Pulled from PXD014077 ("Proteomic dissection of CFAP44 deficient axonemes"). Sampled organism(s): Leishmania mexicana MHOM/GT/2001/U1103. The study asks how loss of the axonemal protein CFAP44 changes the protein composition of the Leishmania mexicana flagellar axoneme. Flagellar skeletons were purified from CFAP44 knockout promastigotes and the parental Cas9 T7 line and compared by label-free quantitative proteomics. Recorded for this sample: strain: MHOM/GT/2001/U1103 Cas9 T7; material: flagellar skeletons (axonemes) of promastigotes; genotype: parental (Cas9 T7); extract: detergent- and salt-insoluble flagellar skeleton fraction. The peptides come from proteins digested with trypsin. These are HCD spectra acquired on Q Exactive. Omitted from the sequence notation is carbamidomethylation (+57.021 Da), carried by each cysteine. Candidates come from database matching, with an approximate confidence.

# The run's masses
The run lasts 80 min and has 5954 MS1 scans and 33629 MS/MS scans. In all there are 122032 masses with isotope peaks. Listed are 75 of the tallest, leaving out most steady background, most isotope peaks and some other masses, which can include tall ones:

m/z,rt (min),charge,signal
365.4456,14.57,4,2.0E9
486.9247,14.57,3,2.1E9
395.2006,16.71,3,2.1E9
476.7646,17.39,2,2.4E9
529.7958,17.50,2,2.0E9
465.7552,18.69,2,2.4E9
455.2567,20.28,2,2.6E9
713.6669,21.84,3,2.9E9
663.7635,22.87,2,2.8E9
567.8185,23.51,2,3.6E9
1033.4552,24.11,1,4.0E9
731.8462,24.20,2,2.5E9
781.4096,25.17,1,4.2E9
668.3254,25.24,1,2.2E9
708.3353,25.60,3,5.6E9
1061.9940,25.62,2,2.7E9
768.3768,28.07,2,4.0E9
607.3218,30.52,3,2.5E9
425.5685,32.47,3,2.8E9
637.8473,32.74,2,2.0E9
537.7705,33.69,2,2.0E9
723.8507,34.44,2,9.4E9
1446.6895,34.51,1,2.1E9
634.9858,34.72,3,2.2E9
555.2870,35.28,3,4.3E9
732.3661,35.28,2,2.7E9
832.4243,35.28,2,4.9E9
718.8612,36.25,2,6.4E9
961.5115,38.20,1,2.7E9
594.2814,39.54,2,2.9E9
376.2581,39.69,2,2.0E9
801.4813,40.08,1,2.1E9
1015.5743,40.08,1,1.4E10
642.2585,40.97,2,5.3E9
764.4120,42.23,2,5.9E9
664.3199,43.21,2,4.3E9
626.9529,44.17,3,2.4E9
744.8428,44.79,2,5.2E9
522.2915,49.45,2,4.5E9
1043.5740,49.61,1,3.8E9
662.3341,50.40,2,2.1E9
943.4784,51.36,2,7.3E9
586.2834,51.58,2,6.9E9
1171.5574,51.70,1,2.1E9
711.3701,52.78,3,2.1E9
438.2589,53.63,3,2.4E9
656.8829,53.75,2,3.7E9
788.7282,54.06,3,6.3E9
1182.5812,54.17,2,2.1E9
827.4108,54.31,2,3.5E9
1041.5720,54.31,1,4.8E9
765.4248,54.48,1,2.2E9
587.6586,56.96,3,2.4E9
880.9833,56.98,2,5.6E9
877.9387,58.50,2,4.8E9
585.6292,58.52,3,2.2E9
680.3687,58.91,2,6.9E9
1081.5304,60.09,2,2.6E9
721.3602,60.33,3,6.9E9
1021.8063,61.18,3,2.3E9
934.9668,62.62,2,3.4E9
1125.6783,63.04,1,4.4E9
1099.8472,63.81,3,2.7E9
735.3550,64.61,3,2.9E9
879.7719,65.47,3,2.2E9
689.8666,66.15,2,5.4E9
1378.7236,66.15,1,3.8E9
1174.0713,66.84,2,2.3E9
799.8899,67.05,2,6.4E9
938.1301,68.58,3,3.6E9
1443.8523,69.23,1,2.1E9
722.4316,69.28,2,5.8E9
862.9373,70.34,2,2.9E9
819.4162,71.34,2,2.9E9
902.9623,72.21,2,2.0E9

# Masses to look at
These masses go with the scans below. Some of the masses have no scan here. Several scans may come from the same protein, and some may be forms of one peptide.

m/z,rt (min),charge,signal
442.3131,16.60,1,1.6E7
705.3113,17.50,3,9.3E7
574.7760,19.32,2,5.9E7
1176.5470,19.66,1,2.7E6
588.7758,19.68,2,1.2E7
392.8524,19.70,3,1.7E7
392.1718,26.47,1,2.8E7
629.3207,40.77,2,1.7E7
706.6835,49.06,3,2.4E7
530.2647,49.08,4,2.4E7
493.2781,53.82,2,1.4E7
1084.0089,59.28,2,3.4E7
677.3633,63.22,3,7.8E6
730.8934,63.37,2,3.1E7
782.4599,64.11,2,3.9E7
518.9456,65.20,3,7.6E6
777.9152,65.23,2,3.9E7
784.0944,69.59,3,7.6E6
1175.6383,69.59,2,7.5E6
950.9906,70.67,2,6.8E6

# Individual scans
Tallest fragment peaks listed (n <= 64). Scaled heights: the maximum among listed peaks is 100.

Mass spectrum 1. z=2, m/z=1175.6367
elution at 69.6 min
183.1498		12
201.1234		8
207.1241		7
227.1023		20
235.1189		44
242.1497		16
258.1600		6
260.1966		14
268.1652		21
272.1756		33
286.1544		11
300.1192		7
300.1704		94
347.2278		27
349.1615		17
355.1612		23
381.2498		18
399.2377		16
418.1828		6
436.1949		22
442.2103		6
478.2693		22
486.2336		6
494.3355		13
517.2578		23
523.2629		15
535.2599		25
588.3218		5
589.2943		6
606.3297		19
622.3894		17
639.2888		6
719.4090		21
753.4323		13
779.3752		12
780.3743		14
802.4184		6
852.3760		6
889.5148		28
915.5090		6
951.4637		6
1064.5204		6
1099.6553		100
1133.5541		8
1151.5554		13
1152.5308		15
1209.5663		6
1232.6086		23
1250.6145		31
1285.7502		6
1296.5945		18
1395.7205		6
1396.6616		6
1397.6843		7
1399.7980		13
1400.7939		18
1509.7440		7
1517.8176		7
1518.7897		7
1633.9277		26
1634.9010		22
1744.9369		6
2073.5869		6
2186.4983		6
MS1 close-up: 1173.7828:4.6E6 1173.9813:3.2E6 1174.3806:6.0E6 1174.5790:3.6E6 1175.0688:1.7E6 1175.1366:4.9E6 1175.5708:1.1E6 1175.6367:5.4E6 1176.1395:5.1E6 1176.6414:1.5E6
Peptide: IWVTSEPHNSVPIGLLQMSIK selected as M+1
Probability correct: 0.99
What each peak is: int. VT (201.1234); int. PH-CO (207.1241); int. EP (227.1023); int. PH (235.1189); int. LQ (242.1497); int. WV-CO (258.1600); y2+ (260.1966); int. PIG (268.1652); a2+ (272.1756); int. WV (286.1544); b2+ (300.1704); y3+ (347.2278); int. PHN (349.1615); int. PIGL (381.2498); b3+ (399.2377); int. PHNS (436.1949); y4+ (478.2693); int. PIGLL (494.3355); int. PHNSV (535.2599); y5-H2O+ (588.3218); y5-NH3+ (589.2943); y5+ (606.3297); int. PIGLLQ (622.3894); y6+ (719.4090); y8+ (889.5148); b9+ (1064.5204); y10+ (1099.6553); b10-H2O+ (1133.5541); b10+ (1151.5554); b11-H2O+ (1232.6086); b11+ (1250.6145); y12+ (1285.7502); y13+ (1399.7980); y13+ iso1 (1400.7939); y15+ (1633.9277); y16-H2O+ (1744.9369)

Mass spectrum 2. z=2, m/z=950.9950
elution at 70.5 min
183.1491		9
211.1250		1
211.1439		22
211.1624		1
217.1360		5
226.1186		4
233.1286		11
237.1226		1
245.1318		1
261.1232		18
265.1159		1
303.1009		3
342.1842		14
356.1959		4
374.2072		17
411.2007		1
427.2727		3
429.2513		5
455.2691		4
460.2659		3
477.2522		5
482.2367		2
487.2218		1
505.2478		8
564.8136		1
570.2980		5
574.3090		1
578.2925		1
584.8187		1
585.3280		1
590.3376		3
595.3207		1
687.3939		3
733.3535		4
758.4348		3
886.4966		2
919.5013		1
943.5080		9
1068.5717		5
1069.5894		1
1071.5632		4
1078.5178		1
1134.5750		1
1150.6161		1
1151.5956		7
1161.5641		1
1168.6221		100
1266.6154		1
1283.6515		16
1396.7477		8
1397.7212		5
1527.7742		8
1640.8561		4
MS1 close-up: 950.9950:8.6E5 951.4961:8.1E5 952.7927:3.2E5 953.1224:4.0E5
Peptide: YPLMIDPQGQALNWVR
Probability correct: 0.99
What each peak is: int. PL-CO (183.1491); int. PL (211.1439); int. LM-CO (217.1360); int. PQ (226.1186); a2+ (233.1286); int. LM (245.1318); b2+ (261.1232); int. PLM (342.1842); b3-H2O+ (356.1959); b3+ (374.2072); int. PQGQ (411.2007); int. PLMI (455.2691); y3+ (460.2659); a4+ (477.2522); int. PQGQA (482.2367); b4+ (505.2478); int. PLMID (570.2980); y4+ (574.3090); y10++ (584.8187); int. PQGQAL (595.3207); y5+ (687.3939); b6+ (733.3535); y6+ (758.4348); y7+ (886.4966); y8+ (943.5080); y9+ (1071.5632); y10-NH3+ (1151.5956); y10+ (1168.6221); y11-NH3+ (1266.6154); y11+ (1283.6515); y13+ (1527.7742); y14+ (1640.8561)

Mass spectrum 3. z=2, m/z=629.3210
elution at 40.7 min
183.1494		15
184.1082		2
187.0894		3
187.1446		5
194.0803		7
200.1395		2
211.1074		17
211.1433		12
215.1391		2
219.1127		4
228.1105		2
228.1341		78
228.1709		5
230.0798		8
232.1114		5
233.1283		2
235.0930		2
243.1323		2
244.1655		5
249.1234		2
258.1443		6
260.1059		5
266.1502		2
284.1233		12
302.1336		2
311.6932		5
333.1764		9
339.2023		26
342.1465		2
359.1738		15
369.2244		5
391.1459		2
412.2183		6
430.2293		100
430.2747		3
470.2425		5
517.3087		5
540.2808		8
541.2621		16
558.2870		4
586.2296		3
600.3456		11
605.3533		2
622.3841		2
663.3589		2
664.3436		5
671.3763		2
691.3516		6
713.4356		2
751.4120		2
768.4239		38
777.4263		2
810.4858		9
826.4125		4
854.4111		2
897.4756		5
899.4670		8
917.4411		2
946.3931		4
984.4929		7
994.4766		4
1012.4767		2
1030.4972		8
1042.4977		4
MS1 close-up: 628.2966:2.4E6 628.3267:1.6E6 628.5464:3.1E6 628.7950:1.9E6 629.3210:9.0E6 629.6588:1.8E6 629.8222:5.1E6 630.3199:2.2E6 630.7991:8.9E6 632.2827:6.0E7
Peptide: VQMMPLQPGEK
Probability correct: 0.99
What each peak is: int. PL-CO (183.1494); a2+ (200.1395); b2-NH3+ (211.1074); int. PL (211.1433); b2+ (228.1341); int. QM-CO (232.1114); y2-H2O+ (258.1443); int. QM (260.1059); int. PGE (284.1233); y3+ (333.1764); int. PLQ (339.2023); b3-NH3+ (342.1465); b3+ (359.1738); int. QMM (391.1459); y4-H2O+ (412.2183); y4+ (430.2293); int. MPLQ (470.2425); y5-H2O+ (540.2808); y5-NH3+ (541.2621); y5+ (558.2870); y6+ (671.3763); y7+ (768.4239); y8+ (899.4670); y9+ (1030.4972)

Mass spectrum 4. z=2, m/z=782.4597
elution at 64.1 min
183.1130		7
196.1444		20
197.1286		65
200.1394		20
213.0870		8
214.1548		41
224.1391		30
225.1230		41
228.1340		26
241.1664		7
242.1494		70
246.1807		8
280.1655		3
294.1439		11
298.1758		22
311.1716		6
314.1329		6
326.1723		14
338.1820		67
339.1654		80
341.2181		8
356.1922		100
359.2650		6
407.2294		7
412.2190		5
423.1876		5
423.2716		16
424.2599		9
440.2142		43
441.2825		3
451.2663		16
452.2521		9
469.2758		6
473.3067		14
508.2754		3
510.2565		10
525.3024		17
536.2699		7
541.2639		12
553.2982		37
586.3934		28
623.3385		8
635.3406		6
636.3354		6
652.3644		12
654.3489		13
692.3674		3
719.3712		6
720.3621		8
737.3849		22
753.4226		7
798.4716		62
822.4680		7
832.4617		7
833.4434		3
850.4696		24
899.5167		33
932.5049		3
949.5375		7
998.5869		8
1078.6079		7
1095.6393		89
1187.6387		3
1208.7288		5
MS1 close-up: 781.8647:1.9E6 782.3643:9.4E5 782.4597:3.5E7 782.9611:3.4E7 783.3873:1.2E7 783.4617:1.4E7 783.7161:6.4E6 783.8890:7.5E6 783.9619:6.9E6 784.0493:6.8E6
Peptide: QLNIPVTPDLNIVK
Probability correct: 0.99
What each peak is: int. PV (197.1286); int. LN-CO (200.1394); int. PD (213.0870); a2+ (214.1548); b2-H2O+ (224.1391); b2-NH3+ (225.1230); int. LN (228.1340); b2+ (242.1494); y2+ (246.1807); int. PVT-H2O (280.1655); int. PVT (298.1758); int. TPD (314.1329); int. PDL (326.1723); b3-H2O+ (338.1820); b3-NH3+ (339.1654); int. LNI (341.2181); b3+ (356.1922); y3+ (359.2650); int. PDLN (440.2142); a4+ (441.2825); b4-H2O+ (451.2663); b4-NH3+ (452.2521); b4+ (469.2758); y4+ (473.3067); int. PVTPD (510.2565); int. PDLNI (553.2982); y5+ (586.3934); int. PVTPDL (623.3385); int. PDLNIV (652.3644); y7+ (798.4716); y8+ (899.5167); y9+ (998.5869); y10-NH3+ (1078.6079); y10+ (1095.6393); b11-H2O+ (1187.6387); y11+ (1208.7288)

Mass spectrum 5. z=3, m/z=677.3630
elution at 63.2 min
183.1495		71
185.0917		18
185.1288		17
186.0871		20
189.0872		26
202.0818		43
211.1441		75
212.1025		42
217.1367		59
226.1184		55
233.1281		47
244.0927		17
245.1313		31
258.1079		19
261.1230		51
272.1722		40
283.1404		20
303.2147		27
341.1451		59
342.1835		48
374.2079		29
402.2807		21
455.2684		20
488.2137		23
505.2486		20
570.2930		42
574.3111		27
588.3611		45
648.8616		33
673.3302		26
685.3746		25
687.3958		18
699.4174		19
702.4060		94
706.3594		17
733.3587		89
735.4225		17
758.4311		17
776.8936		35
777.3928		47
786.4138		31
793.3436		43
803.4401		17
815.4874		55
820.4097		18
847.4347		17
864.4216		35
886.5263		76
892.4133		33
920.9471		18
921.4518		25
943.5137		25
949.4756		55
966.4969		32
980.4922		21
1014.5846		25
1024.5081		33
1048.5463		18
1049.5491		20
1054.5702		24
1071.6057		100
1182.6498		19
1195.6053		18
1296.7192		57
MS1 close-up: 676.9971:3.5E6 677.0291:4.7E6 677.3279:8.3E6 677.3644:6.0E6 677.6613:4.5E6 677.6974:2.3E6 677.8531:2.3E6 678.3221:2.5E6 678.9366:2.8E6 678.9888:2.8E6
Peptide: YPLMIDPQGQALNWVRK selected as M+1
Probability correct: 0.99
What each peak is: a2+ (233.1281); b2+ (261.1230); int. PQG (283.1404); y2+ (303.2147); int. DPQ (341.1451); int. PLM (342.1835); b3+ (374.2079); y3+ (402.2807); int. PLMI (455.2684); b4+ (505.2486); int. PLMID (570.2930); y4+ (588.3611); y11++ (648.8616); y5-NH3+ (685.3746); y5+ (702.4060); b6+ (733.3587); y6+ (815.4874); y7+ (886.5263); y8+ (1014.5846); y9-NH3+ (1054.5702); y9+ (1071.6057); y11+ (1296.7192)

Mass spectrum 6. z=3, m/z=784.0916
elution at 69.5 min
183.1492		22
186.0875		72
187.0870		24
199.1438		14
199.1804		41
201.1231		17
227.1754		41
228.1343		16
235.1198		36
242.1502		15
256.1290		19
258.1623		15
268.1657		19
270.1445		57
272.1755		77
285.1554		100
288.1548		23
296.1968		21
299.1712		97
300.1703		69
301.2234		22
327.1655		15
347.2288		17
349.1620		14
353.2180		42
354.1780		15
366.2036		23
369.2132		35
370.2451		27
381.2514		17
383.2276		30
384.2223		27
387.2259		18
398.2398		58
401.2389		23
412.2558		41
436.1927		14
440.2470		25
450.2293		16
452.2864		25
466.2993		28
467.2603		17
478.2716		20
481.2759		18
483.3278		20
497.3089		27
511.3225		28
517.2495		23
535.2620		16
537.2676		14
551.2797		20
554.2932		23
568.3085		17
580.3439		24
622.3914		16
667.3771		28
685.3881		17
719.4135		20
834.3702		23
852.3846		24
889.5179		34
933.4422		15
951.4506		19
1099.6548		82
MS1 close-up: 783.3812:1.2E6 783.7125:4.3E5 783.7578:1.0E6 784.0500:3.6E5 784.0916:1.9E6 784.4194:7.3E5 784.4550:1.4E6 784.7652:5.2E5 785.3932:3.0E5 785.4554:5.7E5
Peptide: IWVTSEPHNSVPIGLLQMSIK selected as M+1
Probability correct: 0.60
Runners-up: IWVTSEPHN[+0.9840]SVPIGLLQMSIK - 0.20
A deamidated peptide is hard to tell from a heavier isotope of the unmodified one.
What each peak is under the best match: a2+ (272.1755); b2+ (300.1703); y3+ (347.2288); y4+ (478.2716); y6+ (719.4135); y8+ (889.5179); y10+ (1099.6548)

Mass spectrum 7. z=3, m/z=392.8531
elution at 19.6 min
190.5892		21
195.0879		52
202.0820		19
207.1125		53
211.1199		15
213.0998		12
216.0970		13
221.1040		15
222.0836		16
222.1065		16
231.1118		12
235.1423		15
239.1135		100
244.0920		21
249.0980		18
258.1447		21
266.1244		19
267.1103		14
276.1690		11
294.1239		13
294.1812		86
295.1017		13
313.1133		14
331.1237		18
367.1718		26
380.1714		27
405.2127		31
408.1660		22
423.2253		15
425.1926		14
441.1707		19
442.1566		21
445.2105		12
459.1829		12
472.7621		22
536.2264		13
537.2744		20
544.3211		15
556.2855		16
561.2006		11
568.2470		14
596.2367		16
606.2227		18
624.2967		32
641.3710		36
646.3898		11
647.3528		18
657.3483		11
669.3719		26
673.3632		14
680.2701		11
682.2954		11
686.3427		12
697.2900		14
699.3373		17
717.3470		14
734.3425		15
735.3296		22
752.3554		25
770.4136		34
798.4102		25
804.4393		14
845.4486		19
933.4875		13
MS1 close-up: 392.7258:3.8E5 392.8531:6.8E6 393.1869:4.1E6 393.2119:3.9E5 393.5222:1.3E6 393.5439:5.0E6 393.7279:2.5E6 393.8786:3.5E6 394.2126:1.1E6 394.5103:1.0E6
Peptide: WTHQSNEFK
Probability correct: 0.99
What each peak is: b3++ (213.0998); y2-H2O+ (276.1690); y2+ (294.1812); int. SNE-H2O (313.1133); int. SNE (331.1237); int. THQ (367.1718); y3-H2O+ (405.2127); y3+ (423.2253); b3+ (425.1926); y7++ (445.2105); int. QSNE (459.1829); b4-NH3+ (536.2264); y5+ (624.2967); y6-H2O+ (734.3425); y6-NH3+ (735.3296); y6+ (752.3554)

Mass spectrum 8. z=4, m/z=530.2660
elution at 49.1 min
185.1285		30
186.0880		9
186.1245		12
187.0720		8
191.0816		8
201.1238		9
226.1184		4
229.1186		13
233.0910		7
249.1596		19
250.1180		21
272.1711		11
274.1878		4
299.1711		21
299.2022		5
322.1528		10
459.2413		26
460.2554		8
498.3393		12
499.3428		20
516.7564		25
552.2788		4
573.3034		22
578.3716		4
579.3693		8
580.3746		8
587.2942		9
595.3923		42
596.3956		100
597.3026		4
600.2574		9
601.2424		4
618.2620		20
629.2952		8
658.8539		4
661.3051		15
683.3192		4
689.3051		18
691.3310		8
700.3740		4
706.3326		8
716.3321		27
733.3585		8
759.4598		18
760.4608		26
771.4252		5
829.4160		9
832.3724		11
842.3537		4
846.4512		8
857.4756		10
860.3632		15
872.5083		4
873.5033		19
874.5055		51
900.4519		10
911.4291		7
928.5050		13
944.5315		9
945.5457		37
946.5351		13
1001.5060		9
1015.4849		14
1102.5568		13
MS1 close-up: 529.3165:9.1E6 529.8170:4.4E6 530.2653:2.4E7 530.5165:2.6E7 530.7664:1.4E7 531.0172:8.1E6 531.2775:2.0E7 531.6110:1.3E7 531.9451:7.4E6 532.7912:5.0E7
Peptide: QRMDSANGLIDALSGERER
Probability correct: 0.99
What each peak is: y8++ (459.2413); y3+ (460.2554); y9++ (516.7564); y10++ (573.3034); b5-H2O+ (600.2574); b5-NH3+ (601.2424); b5+ (618.2620); y5-NH3+ (629.2952); a6+ (661.3051); b6+ (689.3051); y6-NH3+ (716.3321); y6+ (733.3585); y7-NH3+ (829.4160); a8+ (832.3724); b8-H2O+ (842.3537); y7+ (846.4512); b8+ (860.3632); y8-NH3+ (900.4519); y9-NH3+ (1015.4849)

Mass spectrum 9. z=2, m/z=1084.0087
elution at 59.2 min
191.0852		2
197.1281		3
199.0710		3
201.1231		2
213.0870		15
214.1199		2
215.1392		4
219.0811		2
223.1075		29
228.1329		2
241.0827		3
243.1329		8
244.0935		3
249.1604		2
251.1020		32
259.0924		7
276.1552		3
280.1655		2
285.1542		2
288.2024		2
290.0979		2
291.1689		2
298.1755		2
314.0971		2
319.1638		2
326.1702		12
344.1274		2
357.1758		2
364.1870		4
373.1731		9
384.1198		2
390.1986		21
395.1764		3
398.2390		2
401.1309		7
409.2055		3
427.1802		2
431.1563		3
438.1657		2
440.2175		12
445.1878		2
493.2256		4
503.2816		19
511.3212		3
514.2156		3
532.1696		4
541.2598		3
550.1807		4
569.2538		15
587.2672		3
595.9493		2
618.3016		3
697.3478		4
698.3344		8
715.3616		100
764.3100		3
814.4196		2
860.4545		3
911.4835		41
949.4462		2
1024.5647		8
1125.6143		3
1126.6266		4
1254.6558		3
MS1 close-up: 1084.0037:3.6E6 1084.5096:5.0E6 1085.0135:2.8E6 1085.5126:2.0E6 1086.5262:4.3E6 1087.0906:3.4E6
Peptide: SYIESDSMETLPVPDINEK
Probability correct: 0.99
What each peak is: int. SM-CO (191.0852); int. PV (197.1281); int. PD (213.0870); int. TL (215.1392); int. SM (219.0811); a2+ (223.1075); int. IN (228.1329); int. IE (243.1329); int. NE (244.0935); b2+ (251.1020); y2+ (276.1552); int. SDS (290.0979); int. PDI (326.1702); int. INE (357.1758); b3+ (364.1870); y3-NH3+ (373.1731); y3+ (390.1986); int. PVPD (409.2055); b4+ (493.2256); y4+ (503.2816); int. PDINE (569.2538); y6-H2O+ (697.3478); y6-NH3+ (698.3344); y6+ (715.3616); b7-H2O+ (764.3100); y8+ (911.4835); y9+ (1024.5647); y10+ (1125.6143); y10+ iso1 (1126.6266); y11+ (1254.6558)

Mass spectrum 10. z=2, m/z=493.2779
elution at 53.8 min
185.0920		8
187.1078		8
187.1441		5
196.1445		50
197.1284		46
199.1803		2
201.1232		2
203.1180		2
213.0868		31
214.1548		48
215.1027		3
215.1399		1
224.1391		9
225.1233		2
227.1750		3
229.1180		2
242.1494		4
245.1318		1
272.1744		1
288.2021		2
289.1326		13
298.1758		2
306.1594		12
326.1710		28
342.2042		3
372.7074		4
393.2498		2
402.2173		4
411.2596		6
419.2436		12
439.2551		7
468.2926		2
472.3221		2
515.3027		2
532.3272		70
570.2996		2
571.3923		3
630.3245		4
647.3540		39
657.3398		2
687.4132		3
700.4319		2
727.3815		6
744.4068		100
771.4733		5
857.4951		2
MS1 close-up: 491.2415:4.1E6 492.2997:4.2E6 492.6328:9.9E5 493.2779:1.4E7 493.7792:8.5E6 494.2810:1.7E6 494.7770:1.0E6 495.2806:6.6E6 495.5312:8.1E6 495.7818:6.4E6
Peptide: QLPDLIMR
Probability correct: 0.99
What each peak is: int. PD-CO (185.0920); int. LI-CO (199.1803); int. DL-CO (201.1232); int. PD (213.0868); a2+ (214.1548); b2-H2O+ (224.1391); b2-NH3+ (225.1233); int. LI (227.1750); int. DL (229.1180); b2+ (242.1494); int. IM (245.1318); y2-NH3+ (289.1326); y2+ (306.1594); int. LPD (326.1710); int. DLI (342.2042); y6++ (372.7074); y3-NH3+ (402.2173); y3+ (419.2436); int. LPDL (439.2551); y4-NH3+ (515.3027); y4+ (532.3272); int. PDLIM (570.2996); y5-NH3+ (630.3245); y5+ (647.3540); y6-NH3+ (727.3815); y6+ (744.4068); y7+ (857.4951)

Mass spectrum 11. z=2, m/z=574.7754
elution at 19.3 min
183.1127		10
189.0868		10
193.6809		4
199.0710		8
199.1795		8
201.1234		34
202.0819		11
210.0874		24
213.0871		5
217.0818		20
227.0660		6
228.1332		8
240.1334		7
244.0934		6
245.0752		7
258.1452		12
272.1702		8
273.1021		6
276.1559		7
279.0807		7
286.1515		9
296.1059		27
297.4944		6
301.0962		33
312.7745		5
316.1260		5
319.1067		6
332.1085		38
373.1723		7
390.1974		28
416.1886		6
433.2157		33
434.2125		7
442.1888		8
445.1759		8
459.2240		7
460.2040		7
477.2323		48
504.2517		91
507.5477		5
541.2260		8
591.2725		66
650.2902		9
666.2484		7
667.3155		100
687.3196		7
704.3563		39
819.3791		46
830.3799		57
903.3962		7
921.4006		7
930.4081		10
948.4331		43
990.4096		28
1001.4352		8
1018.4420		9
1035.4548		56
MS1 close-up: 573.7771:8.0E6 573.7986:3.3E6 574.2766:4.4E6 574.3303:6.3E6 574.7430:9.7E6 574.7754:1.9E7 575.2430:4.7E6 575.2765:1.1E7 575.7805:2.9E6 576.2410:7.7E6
Peptide: LSEDINSNEK
Probability correct: 0.99
What each peak is: b2-H2O+ (183.1127); b2+ (201.1234); y2-H2O+ (258.1452); y2+ (276.1559); int. NSN (316.1260); int. SED (332.1085); y3-NH3+ (373.1723); y3+ (390.1974); y4-H2O+ (459.2240); y4-NH3+ (460.2040); y4+ (477.2323); y5+ (591.2725); y6-NH3+ (687.3196); y6+ (704.3563); y7+ (819.3791); y8-H2O+ (930.4081); y8+ (948.4331); y9-NH3+ (1018.4420); y9+ (1035.4548)

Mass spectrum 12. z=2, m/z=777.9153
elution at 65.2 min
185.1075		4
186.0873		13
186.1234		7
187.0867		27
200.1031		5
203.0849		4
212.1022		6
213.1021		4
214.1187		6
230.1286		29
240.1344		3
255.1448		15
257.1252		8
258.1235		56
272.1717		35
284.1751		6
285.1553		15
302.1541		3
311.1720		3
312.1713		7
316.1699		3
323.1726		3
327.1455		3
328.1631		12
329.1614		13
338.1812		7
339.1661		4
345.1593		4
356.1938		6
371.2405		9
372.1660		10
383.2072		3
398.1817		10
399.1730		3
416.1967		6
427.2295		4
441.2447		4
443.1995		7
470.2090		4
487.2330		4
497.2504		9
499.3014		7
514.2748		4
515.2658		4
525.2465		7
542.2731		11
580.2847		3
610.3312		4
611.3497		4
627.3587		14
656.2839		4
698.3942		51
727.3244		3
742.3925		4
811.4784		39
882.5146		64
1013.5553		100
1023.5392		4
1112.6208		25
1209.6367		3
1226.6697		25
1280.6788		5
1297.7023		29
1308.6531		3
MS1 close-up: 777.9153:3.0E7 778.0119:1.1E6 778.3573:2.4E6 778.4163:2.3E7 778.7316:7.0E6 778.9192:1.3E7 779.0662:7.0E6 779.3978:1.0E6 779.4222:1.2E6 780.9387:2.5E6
Peptide: AWANVMAIAQQVPR
Probability correct: 0.99
What each peak is: int. AN (186.0873); int. NV-CO (186.1234); int. AQ (200.1031); int. MA (203.0849); int. NV (214.1187); a2+ (230.1286); y2-NH3+ (255.1448); int. QQ (257.1252); b2+ (258.1235); y2+ (272.1717); int. ANV (285.1553); int. VMA (302.1541); int. MAI (316.1699); int. AQQ (328.1631); b3+ (329.1614); int. NVM (345.1593); int. QQV (356.1938); y3+ (371.2405); int. WAN (372.1660); int. ANVM (416.1967); int. AQQV (427.2295); int. IAQQ (441.2447); b4+ (443.1995); y4+ (499.3014); a5+ (514.2748); b5-NH3+ (525.2465); b5+ (542.2731); y5-NH3+ (610.3312); y5+ (627.3587); b6-NH3+ (656.2839); y6+ (698.3942); b7-NH3+ (727.3244); y13++ (742.3925); y7+ (811.4784); y8+ (882.5146); y9+ (1013.5553); y10+ (1112.6208); y11-NH3+ (1209.6367); y11+ (1226.6697); y12-NH3+ (1280.6788); y12+ (1297.7023)

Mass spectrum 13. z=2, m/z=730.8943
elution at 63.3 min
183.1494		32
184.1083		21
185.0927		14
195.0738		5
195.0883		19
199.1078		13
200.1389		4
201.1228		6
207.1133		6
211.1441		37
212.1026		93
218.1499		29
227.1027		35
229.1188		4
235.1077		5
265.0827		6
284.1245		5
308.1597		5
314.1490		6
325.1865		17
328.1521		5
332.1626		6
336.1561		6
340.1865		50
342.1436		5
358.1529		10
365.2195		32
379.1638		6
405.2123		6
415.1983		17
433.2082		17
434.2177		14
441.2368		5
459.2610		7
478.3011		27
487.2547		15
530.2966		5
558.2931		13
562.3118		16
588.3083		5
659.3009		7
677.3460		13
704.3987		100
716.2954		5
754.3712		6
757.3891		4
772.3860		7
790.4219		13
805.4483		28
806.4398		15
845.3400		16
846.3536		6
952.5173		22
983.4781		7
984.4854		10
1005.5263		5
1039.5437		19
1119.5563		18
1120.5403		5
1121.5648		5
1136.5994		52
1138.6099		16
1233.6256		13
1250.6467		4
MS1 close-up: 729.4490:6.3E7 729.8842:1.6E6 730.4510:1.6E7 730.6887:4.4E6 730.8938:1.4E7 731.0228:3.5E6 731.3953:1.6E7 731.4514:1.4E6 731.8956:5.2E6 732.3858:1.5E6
Peptide: LPNPSFTPELFAK
Probability correct: 0.99
What each peak is: a2+ (183.1494); int. PN-CO (184.1083); int. PS (185.0927); int. TP (199.1078); y2-H2O+ (200.1389); y2-NH3+ (201.1228); int. SF-CO (207.1133); b2+ (211.1441); int. PN (212.1026); y2+ (218.1499); int. PE (227.1027); int. SF (235.1077); b3-NH3+ (308.1597); int. PSF-H2O (314.1490); b3+ (325.1865); int. TPE (328.1521); int. PSF (332.1626); int. SFT (336.1561); int. PEL (340.1865); y3+ (365.2195); b4-NH3+ (405.2123); int. PSFT (433.2082); int. TPEL (441.2368); y4+ (478.3011); int. PELF (487.2547); int. PELFA (558.2931); int. PSFTPE (659.3009); y6+ (704.3987); b7+ (757.3891); y7+ (805.4483); y8+ (952.5173); b9+ (983.4781); y9+ (1039.5437); y10-NH3+ (1119.5563); y10+ (1136.5994); y11-NH3+ (1233.6256); y11+ (1250.6467)

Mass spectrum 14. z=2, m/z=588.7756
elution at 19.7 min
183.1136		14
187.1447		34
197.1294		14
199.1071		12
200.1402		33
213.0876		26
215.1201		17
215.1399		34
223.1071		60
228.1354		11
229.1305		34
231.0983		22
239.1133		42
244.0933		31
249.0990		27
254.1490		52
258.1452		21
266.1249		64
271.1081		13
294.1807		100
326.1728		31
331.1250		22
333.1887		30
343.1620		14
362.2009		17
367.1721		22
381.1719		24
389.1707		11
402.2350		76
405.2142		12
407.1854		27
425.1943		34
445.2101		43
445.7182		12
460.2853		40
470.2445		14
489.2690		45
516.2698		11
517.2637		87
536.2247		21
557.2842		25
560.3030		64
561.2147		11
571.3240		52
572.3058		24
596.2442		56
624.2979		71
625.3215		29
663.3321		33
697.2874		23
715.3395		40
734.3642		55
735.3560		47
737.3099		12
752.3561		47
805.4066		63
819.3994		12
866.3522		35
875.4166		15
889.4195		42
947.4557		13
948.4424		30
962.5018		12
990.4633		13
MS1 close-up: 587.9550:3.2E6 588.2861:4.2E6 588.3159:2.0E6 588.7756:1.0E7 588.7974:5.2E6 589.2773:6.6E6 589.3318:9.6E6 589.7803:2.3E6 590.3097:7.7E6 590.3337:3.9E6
The same neutral mass as scan 7, at another charge and at about the same time. Recurring here: that scan's b3+, y2+, y5+, y6+ and y7++.
Peptide: WTHQSNEFK
Probability correct: 0.99
What each peak is: y2+ (294.1807); int. SNE (331.1250); int. THQ (367.1721); y3-H2O+ (405.2142); b3-H2O+ (407.1854); b3+ (425.1943); y7++ (445.2101); b4-NH3+ (536.2247); y5+ (624.2979); y6+ (752.3561); y7+ (889.4195); y8+ (990.4633)

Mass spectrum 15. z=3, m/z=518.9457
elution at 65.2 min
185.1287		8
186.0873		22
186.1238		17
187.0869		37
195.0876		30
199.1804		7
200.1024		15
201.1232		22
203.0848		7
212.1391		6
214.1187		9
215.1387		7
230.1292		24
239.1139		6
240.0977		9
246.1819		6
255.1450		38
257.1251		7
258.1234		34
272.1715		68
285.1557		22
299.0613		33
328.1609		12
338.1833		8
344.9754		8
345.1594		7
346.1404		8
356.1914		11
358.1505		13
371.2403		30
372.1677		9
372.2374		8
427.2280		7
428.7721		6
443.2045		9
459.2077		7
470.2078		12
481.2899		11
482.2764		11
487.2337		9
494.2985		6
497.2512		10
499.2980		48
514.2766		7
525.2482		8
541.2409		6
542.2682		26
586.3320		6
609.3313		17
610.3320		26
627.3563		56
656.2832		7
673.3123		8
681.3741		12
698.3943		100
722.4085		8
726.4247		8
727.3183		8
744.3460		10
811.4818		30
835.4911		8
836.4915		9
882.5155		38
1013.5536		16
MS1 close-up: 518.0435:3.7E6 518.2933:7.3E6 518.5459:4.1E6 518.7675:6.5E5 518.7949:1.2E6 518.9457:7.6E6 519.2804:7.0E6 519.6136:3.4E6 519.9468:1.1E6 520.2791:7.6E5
Same neutral mass as scan 12, in a different charge state and at about the same time. Recurring here: scan 12's y2+, y3+, y4+, y5+, y6+, y7+, y8+ and y9+.
Peptide: AWANVMAIAQQVPR
Probability correct: 0.99
What each peak is: int. AI (185.1287); int. AN (186.0873); y3++ (186.1238); int. AQ (200.1024); int. MA (203.0848); int. NV (214.1187); a2+ (230.1292); y2-NH3+ (255.1450); int. QQ (257.1251); b2+ (258.1234); y2+ (272.1715); int. ANV (285.1557); int. AQQ (328.1609); int. NVM (345.1594); int. QQV (356.1914); y3+ (371.2403); int. WAN (372.1677); int. AQQV (427.2280); b4+ (443.2045); y4-H2O+ (481.2899); y4-NH3+ (482.2764); y4+ (499.2980); a5+ (514.2766); b5-NH3+ (525.2482); b5+ (542.2682); y5-NH3+ (610.3320); y5+ (627.3563); b6-NH3+ (656.2832); b6+ (673.3123); y6-NH3+ (681.3741); y6+ (698.3943); b7-NH3+ (727.3183); b7+ (744.3460); y7+ (811.4818); y8+ (882.5155); y9+ (1013.5536)

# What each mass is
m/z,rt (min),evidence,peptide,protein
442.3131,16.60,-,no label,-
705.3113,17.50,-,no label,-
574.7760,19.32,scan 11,LSEDINSNEK,"Dynein heavy chain, cytoplasmic (E9AXH6)"
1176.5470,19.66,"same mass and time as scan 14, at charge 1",WTHQSNEFK,"Dynein heavy chain, cytoplasmic (E9AXH6)"
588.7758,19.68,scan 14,WTHQSNEFK,"Dynein heavy chain, cytoplasmic (E9AXH6)"
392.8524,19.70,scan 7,WTHQSNEFK,"Dynein heavy chain, cytoplasmic (E9AXH6)"
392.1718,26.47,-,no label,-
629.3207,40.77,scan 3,VQMMPLQPGEK,"Dynein heavy chain, cytoplasmic (E9AXH6)"
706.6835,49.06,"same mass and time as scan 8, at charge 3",QRMDSANGLIDALSGERER,"Dynein heavy chain, cytoplasmic (E9AXH6)"
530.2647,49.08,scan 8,QRMDSANGLIDALSGERER,"Dynein heavy chain, cytoplasmic (E9AXH6)"
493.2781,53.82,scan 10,QLPDLIMR,"Dynein heavy chain, cytoplasmic (E9AXH6)"
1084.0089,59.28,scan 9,SYIESDSMETLPVPDINEK,"Dynein heavy chain, cytoplasmic (E9AXH6)"
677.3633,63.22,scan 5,YPLMIDPQGQALNWVRK selected as M+1,"Dynein heavy chain, cytoplasmic (E9AXH6)"
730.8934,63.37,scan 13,LPNPSFTPELFAK,"Dynein heavy chain, cytoplasmic (E9AXH6)"
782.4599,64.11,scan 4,QLNIPVTPDLNIVK,"Dynein heavy chain, cytoplasmic (E9AXH6)"
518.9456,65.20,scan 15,AWANVMAIAQQVPR,"Dynein heavy chain, cytoplasmic (E9AXH6)"
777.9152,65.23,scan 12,AWANVMAIAQQVPR,"Dynein heavy chain, cytoplasmic (E9AXH6)"
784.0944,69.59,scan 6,IWVTSEPHNSVPIGLLQMSIK selected as M+1 (uncertain),"Dynein heavy chain, cytoplasmic (E9AXH6), if the peptide is right"
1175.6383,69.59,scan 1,IWVTSEPHNSVPIGLLQMSIK selected as M+1,"Dynein heavy chain, cytoplasmic (E9AXH6)"
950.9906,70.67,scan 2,YPLMIDPQGQALNWVR,"Dynein heavy chain, cytoplasmic (E9AXH6)"

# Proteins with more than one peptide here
- Scans 1, 2, 3, 4, 5, 7, 8, 9, 10, 11, 12, 13, 14 and 15: 12 peptides of Dynein heavy chain, cytoplasmic (LMXM_25_0980, E9AXH6). These scans cover residues 3516-3543, 3585-3598, 3633-3649, 3731-3743, 3779-3788, 3973-3986, 3990-3997, 4004-4022, 4150-4160 and 4170-4190 of its 4702 residues. Scan 6 may belong here too.